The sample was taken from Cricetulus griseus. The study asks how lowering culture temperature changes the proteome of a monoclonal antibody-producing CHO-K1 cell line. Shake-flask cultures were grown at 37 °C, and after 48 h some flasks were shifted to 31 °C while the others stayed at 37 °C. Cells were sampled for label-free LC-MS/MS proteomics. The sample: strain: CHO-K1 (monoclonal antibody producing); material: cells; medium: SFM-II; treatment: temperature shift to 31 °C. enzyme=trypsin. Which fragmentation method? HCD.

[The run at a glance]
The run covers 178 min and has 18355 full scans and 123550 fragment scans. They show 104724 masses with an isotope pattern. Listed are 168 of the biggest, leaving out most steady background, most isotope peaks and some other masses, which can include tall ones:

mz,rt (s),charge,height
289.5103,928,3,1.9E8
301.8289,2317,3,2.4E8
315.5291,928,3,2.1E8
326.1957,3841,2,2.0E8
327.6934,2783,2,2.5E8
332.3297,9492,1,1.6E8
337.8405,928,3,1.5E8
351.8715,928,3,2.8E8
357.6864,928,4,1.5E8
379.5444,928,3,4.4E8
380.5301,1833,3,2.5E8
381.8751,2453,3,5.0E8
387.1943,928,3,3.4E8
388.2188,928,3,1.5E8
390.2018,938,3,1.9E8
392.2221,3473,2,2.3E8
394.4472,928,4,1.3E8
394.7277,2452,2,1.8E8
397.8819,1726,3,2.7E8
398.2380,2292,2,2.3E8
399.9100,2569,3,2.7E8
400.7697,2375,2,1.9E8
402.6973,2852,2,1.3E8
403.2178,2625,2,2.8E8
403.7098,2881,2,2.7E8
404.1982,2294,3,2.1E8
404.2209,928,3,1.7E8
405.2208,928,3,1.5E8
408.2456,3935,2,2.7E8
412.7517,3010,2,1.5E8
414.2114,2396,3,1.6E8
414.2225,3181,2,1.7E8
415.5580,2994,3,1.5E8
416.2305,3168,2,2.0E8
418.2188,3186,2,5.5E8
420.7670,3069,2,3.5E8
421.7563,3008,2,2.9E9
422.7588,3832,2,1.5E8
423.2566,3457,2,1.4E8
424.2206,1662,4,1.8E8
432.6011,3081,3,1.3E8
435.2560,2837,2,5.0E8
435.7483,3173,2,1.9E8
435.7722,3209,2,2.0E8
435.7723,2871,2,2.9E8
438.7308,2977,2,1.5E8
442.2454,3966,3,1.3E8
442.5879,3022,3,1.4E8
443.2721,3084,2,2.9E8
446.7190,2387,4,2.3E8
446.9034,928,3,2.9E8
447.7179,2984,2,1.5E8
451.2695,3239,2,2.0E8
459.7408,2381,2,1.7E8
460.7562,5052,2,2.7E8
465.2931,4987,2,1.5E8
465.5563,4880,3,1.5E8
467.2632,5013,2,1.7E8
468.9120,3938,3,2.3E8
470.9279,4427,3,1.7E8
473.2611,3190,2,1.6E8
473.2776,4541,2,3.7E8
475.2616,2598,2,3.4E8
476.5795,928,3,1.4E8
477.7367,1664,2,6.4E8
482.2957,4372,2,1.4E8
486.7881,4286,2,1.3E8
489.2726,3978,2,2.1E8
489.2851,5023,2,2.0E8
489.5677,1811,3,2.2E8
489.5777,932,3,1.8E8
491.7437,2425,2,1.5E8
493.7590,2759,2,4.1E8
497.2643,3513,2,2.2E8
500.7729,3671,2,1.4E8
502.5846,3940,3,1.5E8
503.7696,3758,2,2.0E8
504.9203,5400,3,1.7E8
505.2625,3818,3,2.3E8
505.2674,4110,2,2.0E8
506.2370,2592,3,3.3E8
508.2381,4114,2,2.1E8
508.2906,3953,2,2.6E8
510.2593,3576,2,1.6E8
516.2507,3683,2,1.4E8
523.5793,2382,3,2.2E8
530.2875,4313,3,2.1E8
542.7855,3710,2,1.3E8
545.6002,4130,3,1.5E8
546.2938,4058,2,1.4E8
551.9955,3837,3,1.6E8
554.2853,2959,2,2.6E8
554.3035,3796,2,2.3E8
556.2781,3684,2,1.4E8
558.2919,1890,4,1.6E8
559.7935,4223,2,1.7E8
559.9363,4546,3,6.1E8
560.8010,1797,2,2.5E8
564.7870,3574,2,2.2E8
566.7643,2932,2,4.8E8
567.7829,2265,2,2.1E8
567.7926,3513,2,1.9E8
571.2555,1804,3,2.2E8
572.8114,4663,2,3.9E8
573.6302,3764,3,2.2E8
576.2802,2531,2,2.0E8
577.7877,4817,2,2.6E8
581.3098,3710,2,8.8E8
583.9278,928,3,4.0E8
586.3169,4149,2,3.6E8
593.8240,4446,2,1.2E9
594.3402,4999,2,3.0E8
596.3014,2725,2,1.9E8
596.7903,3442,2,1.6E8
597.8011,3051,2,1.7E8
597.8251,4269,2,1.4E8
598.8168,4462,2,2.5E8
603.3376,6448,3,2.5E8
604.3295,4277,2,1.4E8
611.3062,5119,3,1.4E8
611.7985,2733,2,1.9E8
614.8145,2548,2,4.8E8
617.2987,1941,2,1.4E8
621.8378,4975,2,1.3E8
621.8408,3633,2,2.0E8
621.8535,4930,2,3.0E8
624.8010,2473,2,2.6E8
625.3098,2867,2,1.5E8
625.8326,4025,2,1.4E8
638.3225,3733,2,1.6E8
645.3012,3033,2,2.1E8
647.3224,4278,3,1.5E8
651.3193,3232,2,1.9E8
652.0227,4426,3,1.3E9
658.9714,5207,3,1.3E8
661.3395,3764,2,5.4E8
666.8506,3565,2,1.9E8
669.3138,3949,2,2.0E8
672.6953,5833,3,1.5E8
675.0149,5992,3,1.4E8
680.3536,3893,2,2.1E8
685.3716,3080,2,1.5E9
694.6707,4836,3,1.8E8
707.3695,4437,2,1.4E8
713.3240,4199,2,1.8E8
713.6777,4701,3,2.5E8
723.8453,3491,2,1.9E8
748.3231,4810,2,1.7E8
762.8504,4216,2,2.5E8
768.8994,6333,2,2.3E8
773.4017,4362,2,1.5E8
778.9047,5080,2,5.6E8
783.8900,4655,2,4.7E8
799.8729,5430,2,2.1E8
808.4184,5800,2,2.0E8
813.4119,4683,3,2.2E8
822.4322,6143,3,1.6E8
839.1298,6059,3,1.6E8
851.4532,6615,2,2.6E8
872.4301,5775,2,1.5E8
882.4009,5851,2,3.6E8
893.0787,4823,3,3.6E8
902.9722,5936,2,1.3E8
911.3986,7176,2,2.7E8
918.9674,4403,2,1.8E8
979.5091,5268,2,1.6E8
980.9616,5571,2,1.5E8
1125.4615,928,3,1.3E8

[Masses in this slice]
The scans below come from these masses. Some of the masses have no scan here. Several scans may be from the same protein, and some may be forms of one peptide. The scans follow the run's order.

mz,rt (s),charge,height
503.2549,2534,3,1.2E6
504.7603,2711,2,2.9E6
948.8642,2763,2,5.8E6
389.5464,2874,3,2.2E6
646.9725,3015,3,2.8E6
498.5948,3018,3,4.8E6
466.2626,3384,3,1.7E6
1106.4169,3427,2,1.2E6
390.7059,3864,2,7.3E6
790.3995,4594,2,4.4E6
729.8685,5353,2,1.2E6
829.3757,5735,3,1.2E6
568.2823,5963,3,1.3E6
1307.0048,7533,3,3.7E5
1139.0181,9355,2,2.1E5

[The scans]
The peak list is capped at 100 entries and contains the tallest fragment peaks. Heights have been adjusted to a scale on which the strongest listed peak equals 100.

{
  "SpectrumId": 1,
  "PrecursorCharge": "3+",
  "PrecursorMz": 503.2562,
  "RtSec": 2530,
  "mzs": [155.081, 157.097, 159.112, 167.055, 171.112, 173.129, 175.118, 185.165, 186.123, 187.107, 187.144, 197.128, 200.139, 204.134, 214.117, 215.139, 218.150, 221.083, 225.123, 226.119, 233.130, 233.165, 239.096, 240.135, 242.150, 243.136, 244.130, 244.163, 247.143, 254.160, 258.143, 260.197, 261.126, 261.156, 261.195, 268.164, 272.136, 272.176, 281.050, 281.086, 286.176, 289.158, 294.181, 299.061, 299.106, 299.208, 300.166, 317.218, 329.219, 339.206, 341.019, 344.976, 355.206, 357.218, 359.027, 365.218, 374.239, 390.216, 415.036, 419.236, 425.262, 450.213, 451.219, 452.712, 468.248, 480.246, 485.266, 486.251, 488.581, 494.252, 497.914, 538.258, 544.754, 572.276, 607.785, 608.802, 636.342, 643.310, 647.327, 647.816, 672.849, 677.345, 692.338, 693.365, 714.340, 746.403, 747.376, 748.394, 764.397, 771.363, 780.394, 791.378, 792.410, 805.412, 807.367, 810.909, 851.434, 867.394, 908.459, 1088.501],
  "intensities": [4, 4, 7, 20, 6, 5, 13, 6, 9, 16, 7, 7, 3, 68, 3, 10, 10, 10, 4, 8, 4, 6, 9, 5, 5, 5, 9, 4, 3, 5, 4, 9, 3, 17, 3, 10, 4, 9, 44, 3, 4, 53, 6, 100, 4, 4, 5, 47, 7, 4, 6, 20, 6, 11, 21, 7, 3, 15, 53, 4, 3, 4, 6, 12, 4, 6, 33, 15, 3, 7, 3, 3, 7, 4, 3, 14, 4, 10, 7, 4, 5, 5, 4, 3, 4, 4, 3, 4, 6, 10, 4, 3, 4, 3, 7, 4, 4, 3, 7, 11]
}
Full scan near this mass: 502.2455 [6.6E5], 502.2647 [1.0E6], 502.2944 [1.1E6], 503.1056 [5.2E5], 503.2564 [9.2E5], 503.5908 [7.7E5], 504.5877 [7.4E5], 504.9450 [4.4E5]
Ranked matches:
1) YKKPGYGAYDAFK: fairly confident, 90%
From: Eukaryotic translation initiation factor 2 subunit 1 (Eif2s1, G3H1M4)
Explained peaks: y2 (294.181), y3 (365.218), y4 (480.246), y10++ (544.754), b10++ (572.276), b11++ (607.785), y11++ (608.802), y5 (643.310), y12++ (672.849), y6 (714.340), y7 (771.363), y10 (1088.501)

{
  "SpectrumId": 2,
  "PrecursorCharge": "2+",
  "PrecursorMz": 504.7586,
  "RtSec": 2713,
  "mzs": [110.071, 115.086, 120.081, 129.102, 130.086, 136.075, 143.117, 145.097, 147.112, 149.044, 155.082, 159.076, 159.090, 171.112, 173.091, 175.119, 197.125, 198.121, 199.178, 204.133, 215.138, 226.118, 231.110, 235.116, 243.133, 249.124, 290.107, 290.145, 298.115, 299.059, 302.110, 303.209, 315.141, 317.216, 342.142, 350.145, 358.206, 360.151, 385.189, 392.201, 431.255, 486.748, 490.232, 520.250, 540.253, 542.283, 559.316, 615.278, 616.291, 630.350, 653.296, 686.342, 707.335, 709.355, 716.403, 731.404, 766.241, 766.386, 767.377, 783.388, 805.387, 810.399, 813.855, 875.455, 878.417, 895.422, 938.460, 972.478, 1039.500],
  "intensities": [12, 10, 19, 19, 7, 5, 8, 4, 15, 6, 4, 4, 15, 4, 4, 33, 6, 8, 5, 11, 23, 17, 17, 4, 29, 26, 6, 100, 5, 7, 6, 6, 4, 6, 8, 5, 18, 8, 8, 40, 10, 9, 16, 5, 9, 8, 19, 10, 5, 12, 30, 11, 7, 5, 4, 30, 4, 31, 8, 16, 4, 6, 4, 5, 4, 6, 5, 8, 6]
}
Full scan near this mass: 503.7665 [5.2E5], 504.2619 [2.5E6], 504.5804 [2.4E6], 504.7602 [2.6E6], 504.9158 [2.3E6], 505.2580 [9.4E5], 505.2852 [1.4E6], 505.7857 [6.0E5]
Ranked matches:
1) LELYSNNR: fairly confident, 95%
From: Transmembrane 9 superfamily member (Tm9sf4, A0A9J7G615)
Explained peaks: imm Y (136.075), y1 (175.119), a2 (215.138), b2 (243.133), y3-H2O (385.189), y4 (490.232), y5 (653.296), y6 (766.386), y7 (895.422)

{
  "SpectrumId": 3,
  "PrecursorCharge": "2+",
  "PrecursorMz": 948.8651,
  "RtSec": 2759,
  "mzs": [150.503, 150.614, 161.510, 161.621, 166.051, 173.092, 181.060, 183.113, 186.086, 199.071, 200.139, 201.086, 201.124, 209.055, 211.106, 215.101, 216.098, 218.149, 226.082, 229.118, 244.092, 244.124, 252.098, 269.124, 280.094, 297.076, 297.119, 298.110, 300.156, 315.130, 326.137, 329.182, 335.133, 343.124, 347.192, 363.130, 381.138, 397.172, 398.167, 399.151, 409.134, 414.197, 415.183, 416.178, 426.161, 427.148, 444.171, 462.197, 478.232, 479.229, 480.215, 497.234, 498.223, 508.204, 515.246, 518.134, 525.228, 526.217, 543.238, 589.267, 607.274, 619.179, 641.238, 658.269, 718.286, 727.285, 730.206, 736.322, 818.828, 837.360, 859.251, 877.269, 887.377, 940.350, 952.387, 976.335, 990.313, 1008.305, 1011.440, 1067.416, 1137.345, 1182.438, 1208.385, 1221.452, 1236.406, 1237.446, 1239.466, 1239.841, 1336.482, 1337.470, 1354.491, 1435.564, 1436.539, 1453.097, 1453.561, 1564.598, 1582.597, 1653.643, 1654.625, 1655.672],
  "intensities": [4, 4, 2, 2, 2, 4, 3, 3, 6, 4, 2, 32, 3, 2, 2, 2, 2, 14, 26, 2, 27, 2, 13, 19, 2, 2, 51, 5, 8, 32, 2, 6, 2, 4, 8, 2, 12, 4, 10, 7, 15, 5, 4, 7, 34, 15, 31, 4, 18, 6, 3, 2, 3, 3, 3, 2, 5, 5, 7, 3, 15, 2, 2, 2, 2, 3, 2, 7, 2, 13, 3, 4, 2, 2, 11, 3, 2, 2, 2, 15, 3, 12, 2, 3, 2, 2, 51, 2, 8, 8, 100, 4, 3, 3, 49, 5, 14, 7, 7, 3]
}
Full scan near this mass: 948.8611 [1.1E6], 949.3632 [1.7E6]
Ranked matches:
1) ENAEVDGDDDTEEMEAK: confident, 99%
From: Eukaryotic translation initiation factor 2 subunit 1 (Eif2s1, G3H1M4)
Explained peaks: int. AE-CO (173.092), int. NA (186.086), y2-H2O (200.139), int. AE (201.086), y2-NH3 (201.124), int. EV-H2O (211.106), int. VD (215.101), a2 (216.098), y2 (218.149), b2-H2O (226.082), int. EV (229.118), b2 (244.092), b3-H2O (297.119), int. AEV (300.156), b3 (315.130), y3-H2O (329.182), y3 (347.192), int. NAEV (414.197), int. AEVD (415.183), a4 (416.178), b4-H2O (426.161), b4-NH3 (427.148), b4 (444.171), y4 (478.232), a5 (515.246), b5-H2O (525.228), b5-NH3 (526.217), b5 (543.238), y5-H2O (589.267), y5 (607.274), b6-NH3 (641.238), b6 (658.269), y13-H2O++ (718.286), y13++ (727.285), y6 (736.322), y7 (837.360), precursor-NH3++ (940.350), y8 (952.387), y9 (1067.416), y10 (1182.438), y11-H2O (1221.452), y11 (1239.466), y12-H2O (1336.482), y12-NH3 (1337.470), y12 (1354.491), y13-H2O (1435.564), y13-NH3 (1436.539), y13 (1453.561), y14-H2O (1564.598), y14 (1582.597), y15 (1653.643)

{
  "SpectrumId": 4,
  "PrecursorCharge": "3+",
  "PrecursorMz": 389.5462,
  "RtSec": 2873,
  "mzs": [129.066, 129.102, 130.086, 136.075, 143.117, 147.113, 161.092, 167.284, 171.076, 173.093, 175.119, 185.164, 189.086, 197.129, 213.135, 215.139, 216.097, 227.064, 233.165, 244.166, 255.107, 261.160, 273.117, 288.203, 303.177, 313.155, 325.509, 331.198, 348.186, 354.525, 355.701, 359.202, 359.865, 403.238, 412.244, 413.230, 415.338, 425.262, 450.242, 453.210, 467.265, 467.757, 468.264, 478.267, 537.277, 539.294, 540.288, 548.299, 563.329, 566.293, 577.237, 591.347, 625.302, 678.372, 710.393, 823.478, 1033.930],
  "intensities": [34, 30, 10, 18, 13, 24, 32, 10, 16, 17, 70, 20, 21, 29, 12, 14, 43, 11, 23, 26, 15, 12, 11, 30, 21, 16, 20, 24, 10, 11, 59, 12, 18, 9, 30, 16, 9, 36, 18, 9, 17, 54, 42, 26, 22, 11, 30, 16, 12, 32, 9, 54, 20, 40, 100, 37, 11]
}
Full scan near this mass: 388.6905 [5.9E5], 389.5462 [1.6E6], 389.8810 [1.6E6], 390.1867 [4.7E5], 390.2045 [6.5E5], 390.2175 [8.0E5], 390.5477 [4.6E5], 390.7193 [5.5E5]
Ranked matches:
1) AGSQLGLDHLR: confident, 99%
From: Rab3 GTPase-activating protein catalytic subunit (Rab3gap1, A0A8C2QMQ4)
Explained peaks: b2 (129.066), y1 (175.119), y3++ (213.135), b3 (216.097), int. GSQ-H2O (255.107), int. GSQ (273.117), y2 (288.203), y6++ (355.701), y7-H2O++ (403.238), y7++ (412.244), y3 (425.262), y8-H2O++ (467.265), y8-NH3++ (467.757), y10-H2O++ (539.294), y4 (540.288), y10++ (548.299), y6 (710.393), y7 (823.478)

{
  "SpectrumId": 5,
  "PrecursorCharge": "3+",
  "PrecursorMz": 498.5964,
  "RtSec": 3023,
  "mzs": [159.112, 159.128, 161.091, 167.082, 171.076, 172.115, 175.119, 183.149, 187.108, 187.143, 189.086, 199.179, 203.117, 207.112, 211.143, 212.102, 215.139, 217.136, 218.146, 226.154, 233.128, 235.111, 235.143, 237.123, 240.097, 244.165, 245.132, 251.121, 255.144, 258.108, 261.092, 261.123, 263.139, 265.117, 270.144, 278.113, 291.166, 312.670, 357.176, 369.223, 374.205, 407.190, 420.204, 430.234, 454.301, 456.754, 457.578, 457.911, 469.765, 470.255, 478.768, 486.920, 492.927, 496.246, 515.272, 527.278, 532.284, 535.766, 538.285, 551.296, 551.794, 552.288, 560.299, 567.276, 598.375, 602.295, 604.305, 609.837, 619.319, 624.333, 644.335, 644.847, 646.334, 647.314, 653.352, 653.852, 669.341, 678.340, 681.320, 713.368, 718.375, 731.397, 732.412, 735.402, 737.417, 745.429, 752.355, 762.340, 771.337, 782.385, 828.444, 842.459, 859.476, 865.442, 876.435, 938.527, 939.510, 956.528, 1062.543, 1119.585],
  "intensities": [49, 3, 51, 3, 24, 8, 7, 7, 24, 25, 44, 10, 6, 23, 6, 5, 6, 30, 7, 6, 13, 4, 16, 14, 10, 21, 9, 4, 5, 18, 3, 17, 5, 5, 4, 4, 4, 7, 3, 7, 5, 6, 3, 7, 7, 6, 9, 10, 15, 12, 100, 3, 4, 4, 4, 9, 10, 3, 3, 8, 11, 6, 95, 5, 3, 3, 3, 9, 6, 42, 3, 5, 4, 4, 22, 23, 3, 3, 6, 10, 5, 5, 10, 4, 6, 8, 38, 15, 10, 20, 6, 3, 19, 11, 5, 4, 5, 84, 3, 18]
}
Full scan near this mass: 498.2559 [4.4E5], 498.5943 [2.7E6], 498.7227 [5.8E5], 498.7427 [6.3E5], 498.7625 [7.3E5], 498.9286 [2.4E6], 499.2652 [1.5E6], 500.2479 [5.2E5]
Ranked matches:
1) STSVYPNFRPTPK: confident, 99%
From: NADH dehydrogenase [ubiquinone] 1 beta subcomplex subunit 4 (Ndufb4, G3HAI5)
Explained peaks: int. SV-CO (159.112), a2 (161.091), b2-H2O (171.076), int. SV (187.108), b2 (189.086), int. PN (212.102), y2-H2O (226.154), int. YP-CO (233.128), int. VY-CO (235.143), y2 (244.165), b3-H2O (258.108), int. YP (261.123), int. VY (263.139), b4-H2O (357.176), y8-H2O++ (469.765), y8-NH3++ (470.255), y8++ (478.768), int. PNFR (515.272), y9-H2O++ (551.296), y9++ (560.299), y10++ (609.837), y11++ (653.352), y11++ 13C (653.852), int. PNFRPT (713.368), y6 (745.429), y7 (859.476), y8-NH3 (939.510), y8 (956.528), y9 (1119.585)

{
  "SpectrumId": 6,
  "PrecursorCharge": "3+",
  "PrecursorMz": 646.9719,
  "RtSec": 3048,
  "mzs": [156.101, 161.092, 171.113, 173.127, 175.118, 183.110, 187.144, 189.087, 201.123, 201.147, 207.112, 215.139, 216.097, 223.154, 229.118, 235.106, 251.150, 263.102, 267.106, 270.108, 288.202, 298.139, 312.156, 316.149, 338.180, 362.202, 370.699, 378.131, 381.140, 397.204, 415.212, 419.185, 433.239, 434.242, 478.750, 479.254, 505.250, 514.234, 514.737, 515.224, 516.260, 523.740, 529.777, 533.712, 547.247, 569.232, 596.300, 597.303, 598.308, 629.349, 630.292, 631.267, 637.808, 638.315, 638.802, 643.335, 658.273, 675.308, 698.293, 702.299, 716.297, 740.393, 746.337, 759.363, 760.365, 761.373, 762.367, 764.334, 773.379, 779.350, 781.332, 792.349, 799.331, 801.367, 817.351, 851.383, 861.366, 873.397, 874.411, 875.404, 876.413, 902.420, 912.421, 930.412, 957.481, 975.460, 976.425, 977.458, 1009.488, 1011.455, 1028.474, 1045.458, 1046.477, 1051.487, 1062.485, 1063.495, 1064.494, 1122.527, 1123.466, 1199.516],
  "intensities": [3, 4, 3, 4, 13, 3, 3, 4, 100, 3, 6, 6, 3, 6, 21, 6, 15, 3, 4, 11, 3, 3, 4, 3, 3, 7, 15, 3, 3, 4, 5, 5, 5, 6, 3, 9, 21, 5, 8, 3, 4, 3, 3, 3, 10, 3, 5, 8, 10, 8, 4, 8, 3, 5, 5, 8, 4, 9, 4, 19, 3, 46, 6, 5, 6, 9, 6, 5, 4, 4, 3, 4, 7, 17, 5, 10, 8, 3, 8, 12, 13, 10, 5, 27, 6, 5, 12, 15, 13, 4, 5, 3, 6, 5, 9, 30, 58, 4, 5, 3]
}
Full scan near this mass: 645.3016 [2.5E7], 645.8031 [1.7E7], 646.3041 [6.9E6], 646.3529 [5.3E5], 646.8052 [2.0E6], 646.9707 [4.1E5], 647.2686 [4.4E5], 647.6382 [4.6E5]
Ranked matches:
1) REESEAVEPGDPPEELR: confident, 99%
From: Tyrosine-protein phosphatase non-receptor type 23 (Ptpn23, A0A8C2MAH0)
Explained peaks: y1 (175.118), int. PGD (270.108), y2 (288.202), y6++ (370.699), int. AVEP (397.204), y9++ (505.250), b9++ (514.234), b5 (631.267), y5 (643.335), b6 (702.299), y6 (740.393), a7 (773.379), b7 (801.367), b15-H2O++ (817.351), a8 (902.420), b8 (930.412), y9 (1009.488), b11 (1199.516)

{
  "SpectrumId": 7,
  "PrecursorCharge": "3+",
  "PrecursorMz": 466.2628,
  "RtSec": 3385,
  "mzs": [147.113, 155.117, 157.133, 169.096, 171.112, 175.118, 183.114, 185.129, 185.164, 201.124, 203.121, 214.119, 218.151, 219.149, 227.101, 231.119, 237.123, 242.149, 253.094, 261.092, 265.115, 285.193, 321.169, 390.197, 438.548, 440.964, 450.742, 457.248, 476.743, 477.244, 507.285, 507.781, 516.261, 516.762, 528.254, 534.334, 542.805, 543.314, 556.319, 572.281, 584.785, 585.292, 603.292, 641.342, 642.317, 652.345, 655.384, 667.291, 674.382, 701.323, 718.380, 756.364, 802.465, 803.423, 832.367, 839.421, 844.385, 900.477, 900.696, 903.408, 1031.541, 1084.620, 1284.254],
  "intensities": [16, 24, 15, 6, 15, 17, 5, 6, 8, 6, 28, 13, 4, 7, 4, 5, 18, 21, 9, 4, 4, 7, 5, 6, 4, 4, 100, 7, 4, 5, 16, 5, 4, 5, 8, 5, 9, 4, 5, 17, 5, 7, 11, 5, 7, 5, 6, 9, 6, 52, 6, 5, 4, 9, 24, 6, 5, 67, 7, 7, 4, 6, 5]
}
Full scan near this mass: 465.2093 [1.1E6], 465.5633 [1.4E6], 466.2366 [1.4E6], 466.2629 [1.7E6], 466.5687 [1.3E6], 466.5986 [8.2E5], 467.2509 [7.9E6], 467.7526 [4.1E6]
Ranked matches:
1) AAAVALPEEELKR: confident, 99%
From: Rab3 GTPase-activating protein catalytic subunit (Rab3gap1, A0A8C2QMQ4)
Explained peaks: y1 (175.118), b3 (214.119), int. AAV (242.149), y7++ (450.742), y8++ (507.285), y9++ (542.805), y5 (674.382), y6 (803.423), y7 (900.477)

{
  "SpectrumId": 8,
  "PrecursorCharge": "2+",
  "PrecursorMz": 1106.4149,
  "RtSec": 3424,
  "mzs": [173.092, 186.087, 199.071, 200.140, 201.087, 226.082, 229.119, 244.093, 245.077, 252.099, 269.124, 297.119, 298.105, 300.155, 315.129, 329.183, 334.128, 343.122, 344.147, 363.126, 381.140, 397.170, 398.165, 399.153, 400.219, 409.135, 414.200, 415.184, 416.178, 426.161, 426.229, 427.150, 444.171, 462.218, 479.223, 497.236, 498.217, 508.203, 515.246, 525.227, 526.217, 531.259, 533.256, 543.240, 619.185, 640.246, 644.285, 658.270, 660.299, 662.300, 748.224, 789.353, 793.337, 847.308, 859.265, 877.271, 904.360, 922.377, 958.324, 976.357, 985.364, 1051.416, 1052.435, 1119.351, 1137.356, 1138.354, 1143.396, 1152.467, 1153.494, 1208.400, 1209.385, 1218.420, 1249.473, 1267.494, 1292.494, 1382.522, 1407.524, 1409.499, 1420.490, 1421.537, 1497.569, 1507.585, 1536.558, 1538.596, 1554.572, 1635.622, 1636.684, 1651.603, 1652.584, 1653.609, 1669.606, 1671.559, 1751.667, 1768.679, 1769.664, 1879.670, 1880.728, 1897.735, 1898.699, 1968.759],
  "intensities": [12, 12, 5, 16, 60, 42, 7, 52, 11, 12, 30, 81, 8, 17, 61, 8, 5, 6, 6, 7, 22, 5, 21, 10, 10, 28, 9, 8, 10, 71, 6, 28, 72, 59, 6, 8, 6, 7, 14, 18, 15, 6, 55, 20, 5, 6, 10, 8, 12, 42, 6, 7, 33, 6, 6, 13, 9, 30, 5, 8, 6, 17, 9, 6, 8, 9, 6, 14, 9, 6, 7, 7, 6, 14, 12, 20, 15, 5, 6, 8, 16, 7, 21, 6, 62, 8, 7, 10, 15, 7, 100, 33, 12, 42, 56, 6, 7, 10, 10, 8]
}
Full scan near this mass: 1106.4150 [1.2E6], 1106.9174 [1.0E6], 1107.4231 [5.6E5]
Compared with scan 3, the neutral mass is about 315.10 Da heavier. Recurring here: that scan's b2, b3, b4, b5 and b6. Shifted by that mass: scan 3's y2 to 533.256 (y5 here), y3 to 662.300 (y6 here), y4 to 793.337 (y7 here), y5 to 922.377 (y8 here), y6 to 1051.416 (y9 here).
Ranked matches:
1) ENAEVDGDDDTEEMEAKAED: confident, 99%
From: Eukaryotic translation initiation factor 2 subunit 1 (Eif2s1, G3H1M4)
Explained peaks: int. AE-CO (173.092), int. NA (186.087), int. AK (200.140), int. AE (201.087), b2-H2O (226.082), int. EV (229.119), b2 (244.093), y2-H2O (245.077), b3-H2O (297.119), b3-NH3 (298.105), int. AEV (300.155), b3 (315.129), int. EAK (329.183), y3 (334.128), int. EVD (344.147), int. EAKA (400.219), int. NAEV (414.200), int. AEVD (415.184), a4 (416.178), b4-H2O (426.161), b4-NH3 (427.150), b4 (444.171), y4 (462.218), y5-H2O (515.246), b5-H2O (525.227), b5-NH3 (526.217), y5 (533.256), b5 (543.240), b6-H2O (640.246), y6-H2O (644.285), b6 (658.270), y6 (662.300), y7 (793.337), y8-H2O (904.360), y8 (922.377), y18-NH3++ (976.357), y9 (1051.416), b11-H2O (1143.396), y10 (1152.467), y11-H2O (1249.473), y11 (1267.494), y12 (1382.522), y13 (1497.569), y14-H2O (1536.558), y14 (1554.572), y15-H2O (1651.603), y15-NH3 (1652.584), y15 (1669.606), y16-NH3 (1751.667), y16 (1768.679), y17-H2O (1879.670), y17 (1897.735), y18 (1968.759)

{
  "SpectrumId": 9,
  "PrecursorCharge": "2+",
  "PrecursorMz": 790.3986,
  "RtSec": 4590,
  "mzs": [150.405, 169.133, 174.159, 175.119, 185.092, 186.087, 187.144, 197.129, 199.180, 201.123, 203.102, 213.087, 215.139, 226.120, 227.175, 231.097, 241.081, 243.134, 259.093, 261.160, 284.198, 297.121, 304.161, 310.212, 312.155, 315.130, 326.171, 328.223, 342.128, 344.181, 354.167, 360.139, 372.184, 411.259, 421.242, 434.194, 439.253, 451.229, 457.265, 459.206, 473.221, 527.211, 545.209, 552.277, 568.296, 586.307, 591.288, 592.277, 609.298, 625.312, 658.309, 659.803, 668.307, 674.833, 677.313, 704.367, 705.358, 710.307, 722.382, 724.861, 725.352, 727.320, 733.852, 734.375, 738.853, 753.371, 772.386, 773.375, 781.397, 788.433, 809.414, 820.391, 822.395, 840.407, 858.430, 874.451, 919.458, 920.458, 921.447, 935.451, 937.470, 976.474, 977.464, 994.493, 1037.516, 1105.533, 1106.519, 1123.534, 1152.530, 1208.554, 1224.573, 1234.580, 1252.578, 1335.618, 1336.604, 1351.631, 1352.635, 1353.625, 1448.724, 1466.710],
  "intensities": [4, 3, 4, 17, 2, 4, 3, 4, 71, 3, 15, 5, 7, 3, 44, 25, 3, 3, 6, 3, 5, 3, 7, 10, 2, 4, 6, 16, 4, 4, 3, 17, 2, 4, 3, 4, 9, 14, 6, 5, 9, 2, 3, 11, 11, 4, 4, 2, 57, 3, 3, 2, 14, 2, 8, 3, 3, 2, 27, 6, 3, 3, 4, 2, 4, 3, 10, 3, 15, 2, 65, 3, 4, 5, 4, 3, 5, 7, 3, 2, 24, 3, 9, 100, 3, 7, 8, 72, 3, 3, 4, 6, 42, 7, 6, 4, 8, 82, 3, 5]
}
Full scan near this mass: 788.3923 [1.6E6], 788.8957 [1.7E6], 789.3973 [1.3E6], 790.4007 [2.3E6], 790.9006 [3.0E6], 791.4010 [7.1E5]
Ranked matches:
1) LLTEEGQSLGTFER: confident, 99%
From: Mitochondrial adenyl nucleotide antiporter SLC25A24 (Slc25a24, A0A8C2MCZ0)
Explained peaks: y1 (175.119), int. GQ (186.087), int. LT-CO (187.144), int. LT-H2O (197.129), a2 (199.180), int. SL (201.123), int. TE-CO (203.102), int. TE-H2O (213.087), int. LT (215.139), b2 (227.175), int. TE (231.097), int. EE-H2O (241.081), int. EE (259.093), int. EGQ-H2O (297.121), y2 (304.161), b3-H2O (310.212), int. EGQ (315.130), int. LTE-H2O (326.171), b3 (328.223), int. TEE-H2O (342.128), int. LTE (344.181), int. TEE (360.139), b4-H2O (439.253), y3 (451.229), b4 (457.265), int. LTEE (473.221), y4 (552.277), b5-H2O (568.296), b5 (586.307), y5-H2O (591.288), y5-NH3 (592.277), y5 (609.298), b6-H2O (625.312), y12-H2O++ (668.307), y12++ (677.313), y6-H2O (704.367), y6-NH3 (705.358), y6 (722.382), y13-NH3++ (725.352), y13++ (733.852), b7-H2O (753.371), precursor-H2O++ (781.397), y7 (809.414), b8-H2O (840.407), y8-H2O (919.458), y8 (937.470), y9-H2O (976.474), y9-NH3 (977.464), y9 (994.493), y10-H2O (1105.533), y10-NH3 (1106.519), y10 (1123.534), y11 (1252.578), y12-H2O (1335.618), y12-NH3 (1336.604), y12 (1353.625), y13 (1466.710)

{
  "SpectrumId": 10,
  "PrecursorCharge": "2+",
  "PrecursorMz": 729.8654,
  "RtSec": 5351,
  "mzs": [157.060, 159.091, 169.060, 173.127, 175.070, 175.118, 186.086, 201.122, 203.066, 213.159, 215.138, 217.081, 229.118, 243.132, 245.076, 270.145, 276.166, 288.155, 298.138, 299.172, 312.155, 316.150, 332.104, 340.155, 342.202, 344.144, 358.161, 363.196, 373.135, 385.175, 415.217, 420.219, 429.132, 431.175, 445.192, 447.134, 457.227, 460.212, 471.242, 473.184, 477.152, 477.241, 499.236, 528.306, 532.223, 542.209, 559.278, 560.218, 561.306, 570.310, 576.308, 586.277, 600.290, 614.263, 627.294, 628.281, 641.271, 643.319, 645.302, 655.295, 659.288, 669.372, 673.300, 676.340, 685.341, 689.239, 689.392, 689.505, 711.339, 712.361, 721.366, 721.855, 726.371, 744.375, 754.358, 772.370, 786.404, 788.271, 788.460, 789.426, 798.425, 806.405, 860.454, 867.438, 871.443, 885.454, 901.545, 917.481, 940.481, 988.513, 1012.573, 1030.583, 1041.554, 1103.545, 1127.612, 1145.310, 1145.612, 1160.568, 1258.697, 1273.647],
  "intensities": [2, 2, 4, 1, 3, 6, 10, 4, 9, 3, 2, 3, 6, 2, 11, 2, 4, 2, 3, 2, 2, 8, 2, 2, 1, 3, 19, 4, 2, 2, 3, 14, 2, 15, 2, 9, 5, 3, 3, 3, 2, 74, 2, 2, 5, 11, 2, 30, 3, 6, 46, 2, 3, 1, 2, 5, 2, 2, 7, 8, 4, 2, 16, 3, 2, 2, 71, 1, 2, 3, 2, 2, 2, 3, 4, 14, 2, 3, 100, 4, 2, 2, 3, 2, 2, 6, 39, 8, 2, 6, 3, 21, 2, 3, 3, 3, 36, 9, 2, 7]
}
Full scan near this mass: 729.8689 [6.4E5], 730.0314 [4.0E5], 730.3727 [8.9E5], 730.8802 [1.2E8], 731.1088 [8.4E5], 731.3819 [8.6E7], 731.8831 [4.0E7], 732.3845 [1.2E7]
Ranked matches:
1) GQLGDAGALDTVWR: fairly confident, 90%
From: Tyrosine-protein phosphatase non-receptor type 23 (Ptpn23, A0A8C2MAH0)
Explained peaks: imm W (159.091), b2-NH3 (169.060), y1 (175.118), b2 (186.086), b3 (299.172), y4 (561.306), y5 (676.340), precursor-NH3++ (721.366), y6 (789.426), y7 (860.454), y8 (917.481), y9 (988.513), y10 (1103.545), y11 (1160.568), y12 (1273.647)

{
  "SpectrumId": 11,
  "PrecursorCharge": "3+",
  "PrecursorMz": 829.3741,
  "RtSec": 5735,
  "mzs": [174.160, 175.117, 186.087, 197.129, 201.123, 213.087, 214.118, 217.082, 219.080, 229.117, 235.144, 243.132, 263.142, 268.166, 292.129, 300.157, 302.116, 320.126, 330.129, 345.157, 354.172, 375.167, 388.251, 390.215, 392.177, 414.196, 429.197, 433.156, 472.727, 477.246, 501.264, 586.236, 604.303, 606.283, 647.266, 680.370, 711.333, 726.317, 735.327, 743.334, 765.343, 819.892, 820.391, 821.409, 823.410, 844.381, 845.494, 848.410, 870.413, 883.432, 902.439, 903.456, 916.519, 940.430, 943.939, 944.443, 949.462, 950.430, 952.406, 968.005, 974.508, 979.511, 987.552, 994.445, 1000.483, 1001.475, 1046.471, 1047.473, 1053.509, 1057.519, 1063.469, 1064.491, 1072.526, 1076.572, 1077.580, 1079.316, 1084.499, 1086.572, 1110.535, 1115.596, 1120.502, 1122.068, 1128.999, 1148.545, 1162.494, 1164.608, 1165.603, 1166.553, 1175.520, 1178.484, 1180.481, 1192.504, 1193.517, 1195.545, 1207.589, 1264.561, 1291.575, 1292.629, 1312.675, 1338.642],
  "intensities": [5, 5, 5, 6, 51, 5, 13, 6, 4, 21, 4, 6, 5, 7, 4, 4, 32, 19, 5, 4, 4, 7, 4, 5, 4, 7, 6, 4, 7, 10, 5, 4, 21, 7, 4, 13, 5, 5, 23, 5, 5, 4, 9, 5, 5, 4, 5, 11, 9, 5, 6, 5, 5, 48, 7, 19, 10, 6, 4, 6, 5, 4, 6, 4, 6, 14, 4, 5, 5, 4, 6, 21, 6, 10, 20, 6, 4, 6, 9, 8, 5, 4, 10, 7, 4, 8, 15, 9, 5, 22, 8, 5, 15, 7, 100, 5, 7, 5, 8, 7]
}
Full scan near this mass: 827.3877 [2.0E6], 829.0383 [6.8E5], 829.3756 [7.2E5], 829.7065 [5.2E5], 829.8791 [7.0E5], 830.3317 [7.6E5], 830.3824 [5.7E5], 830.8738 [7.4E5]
Ranked matches:
1) DIANYNKEDDIEDTLEESGWK at M+2: confident, 99%
From: Transmembrane 9 superfamily member (Tm9sf4, A0A9J7G615)
Explained peaks: a2 (201.123), b2 (229.117), b3 (300.157), y3 (390.215), b4 (414.196), y4 (477.246), y5 (606.283), y12++ (711.333), y6 (735.327), y7 (848.410), y8 (949.462), y9-H2O (1046.471), y9-NH3 (1047.473), b9 (1063.469), y9 (1064.491), y10-H2O (1175.520), b10 (1178.484), y10 (1193.517), b11 (1291.575)

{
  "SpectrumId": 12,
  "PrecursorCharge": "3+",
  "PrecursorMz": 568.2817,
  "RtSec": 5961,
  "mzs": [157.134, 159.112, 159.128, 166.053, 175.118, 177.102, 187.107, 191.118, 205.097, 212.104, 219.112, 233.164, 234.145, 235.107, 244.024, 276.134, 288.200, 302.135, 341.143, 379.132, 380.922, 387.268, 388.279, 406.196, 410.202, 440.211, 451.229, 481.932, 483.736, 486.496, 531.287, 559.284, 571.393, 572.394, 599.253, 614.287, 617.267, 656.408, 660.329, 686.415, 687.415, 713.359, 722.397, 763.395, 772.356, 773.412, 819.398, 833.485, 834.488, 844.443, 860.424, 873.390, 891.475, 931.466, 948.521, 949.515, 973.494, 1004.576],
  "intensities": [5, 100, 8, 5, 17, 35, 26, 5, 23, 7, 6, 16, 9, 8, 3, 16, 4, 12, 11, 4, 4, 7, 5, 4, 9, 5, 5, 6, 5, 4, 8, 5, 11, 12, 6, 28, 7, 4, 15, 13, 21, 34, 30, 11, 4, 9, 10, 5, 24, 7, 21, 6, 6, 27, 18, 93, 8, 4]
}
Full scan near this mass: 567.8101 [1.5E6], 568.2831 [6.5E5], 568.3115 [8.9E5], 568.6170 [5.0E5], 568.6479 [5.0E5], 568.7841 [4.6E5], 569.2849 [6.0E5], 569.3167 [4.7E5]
Ranked matches:
1) C[+57.0215]VQQTIEAIEENIR: confident, 99%
From: Aminopeptidase (Erap1, A0A9J7FHF3)
Explained peaks: y1 (175.118), y2 (288.200), y4 (531.287), b5-H2O (599.253), b5 (617.267), y5 (660.329), y12-H2O++ (713.359), y13-NH3++ (763.395), y6 (773.412), y7 (844.443), y8 (973.494)
Probable second peptide in the scan: SVDFDALLVR, charge 2, m/z 567.81; its peaks: b2 (187.107), b3 (302.135), y3 (387.268), y5 (571.393), y6 (686.415), y7 (833.485)

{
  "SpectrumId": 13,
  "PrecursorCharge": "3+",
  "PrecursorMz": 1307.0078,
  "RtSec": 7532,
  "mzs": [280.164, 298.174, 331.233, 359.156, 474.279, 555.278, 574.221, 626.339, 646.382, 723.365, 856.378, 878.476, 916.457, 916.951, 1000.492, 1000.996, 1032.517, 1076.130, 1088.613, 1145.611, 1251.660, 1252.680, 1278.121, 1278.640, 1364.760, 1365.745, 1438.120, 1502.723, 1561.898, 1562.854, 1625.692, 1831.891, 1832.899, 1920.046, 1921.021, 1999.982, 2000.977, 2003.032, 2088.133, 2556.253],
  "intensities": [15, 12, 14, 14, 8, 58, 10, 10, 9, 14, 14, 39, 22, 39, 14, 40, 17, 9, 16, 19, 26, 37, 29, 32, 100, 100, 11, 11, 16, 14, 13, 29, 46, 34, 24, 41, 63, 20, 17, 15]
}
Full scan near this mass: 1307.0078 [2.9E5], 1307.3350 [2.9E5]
Ranked matches:
1) LTLLHNGEPLYIPVTQEPAPMTEDLLEEQSEVLAK at M+1: leaning, 70%
2) LTLLHNGEPLYIPVTQ[+0.9840]EPAPMTEDLLEEQSEVLAK: doubtful, 10%
3) other: doubtful, 20%
From: Rab3 GTPase-activating protein catalytic subunit (Rab3gap1, A0A8C2QMQ4)
Explained peaks (top candidate): int. PVT-H2O (280.164), int. PVT (298.174), y3 (331.233), int. TQE (359.156), int. PVTQE (555.278), b11++ (626.339), y6 (646.382), b8 (878.476), y16++ (916.457), y16++ 13C (916.951), y18++ (1000.492), y18++ 13C (1000.996), y9 (1032.517), b10 (1088.613), y10 (1145.611), b11 (1251.660), b12 (1364.760), y16 (1831.891), y16 13C (1832.899), y18 (1999.982), y18 13C (2000.977)

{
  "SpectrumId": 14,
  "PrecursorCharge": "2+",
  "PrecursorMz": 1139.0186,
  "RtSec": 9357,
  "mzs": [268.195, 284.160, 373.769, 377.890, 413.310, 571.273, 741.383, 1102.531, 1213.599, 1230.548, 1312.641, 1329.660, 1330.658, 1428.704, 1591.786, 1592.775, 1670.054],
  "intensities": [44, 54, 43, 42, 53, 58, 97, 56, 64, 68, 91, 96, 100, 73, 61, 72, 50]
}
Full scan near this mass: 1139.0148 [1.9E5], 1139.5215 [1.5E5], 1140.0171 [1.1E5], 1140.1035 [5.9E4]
Ranked matches: unassigned

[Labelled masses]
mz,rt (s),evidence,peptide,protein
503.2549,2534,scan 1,YKKPGYGAYDAFK,Eif2s1
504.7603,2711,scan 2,LELYSNNR,Tm9sf4
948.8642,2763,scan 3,ENAEVDGDDDTEEMEAK,Eif2s1
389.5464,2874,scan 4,AGSQLGLDHLR,Rab3gap1
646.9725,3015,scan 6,REESEAVEPGDPPEELR,Ptpn23
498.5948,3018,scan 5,STSVYPNFRPTPK,Ndufb4
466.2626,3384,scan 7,AAAVALPEEELKR,Rab3gap1
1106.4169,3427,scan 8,ENAEVDGDDDTEEMEAKAED,Eif2s1
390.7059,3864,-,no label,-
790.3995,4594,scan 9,LLTEEGQSLGTFER,Slc25a24
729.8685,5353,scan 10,GQLGDAGALDTVWR,Ptpn23
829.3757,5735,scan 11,DIANYNKEDDIEDTLEESGWK at M+2,Tm9sf4
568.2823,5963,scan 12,C[+57.0215]VQQTIEAIEENIR,Erap1
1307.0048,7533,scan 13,LTLLHNGEPLYIPVTQEPAPMTEDLLEEQSEVLAK at M+1 (uncertain),Rab3gap1
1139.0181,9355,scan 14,no label,-

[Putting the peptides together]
- Scans 1, 3 and 8: 3 peptides of Eukaryotic translation initiation factor 2 subunit 1 (Eif2s1, G3H1M4). These scans cover residues 142-154 and 296-315 of its 315 residues.
- Scans 2 and 11: 2 peptides of Transmembrane 9 superfamily member (Tm9sf4, A0A9J7G615). These scans cover residues 145-152 and 310-330 of its 644 residues.
- Scans 4, 7 and 13: 3 peptides of Rab3 GTPase-activating protein catalytic subunit (Rab3gap1, A0A8C2QMQ4). These scans cover residues 552-562, 626-660 and 911-923 of its 988 residues.
- Scans 6 and 10: 2 peptides of Tyrosine-protein phosphatase non-receptor type 23 (Ptpn23, A0A8C2MAH0). These scans cover residues 803-819 and 1255-1268 of its 1709 residues.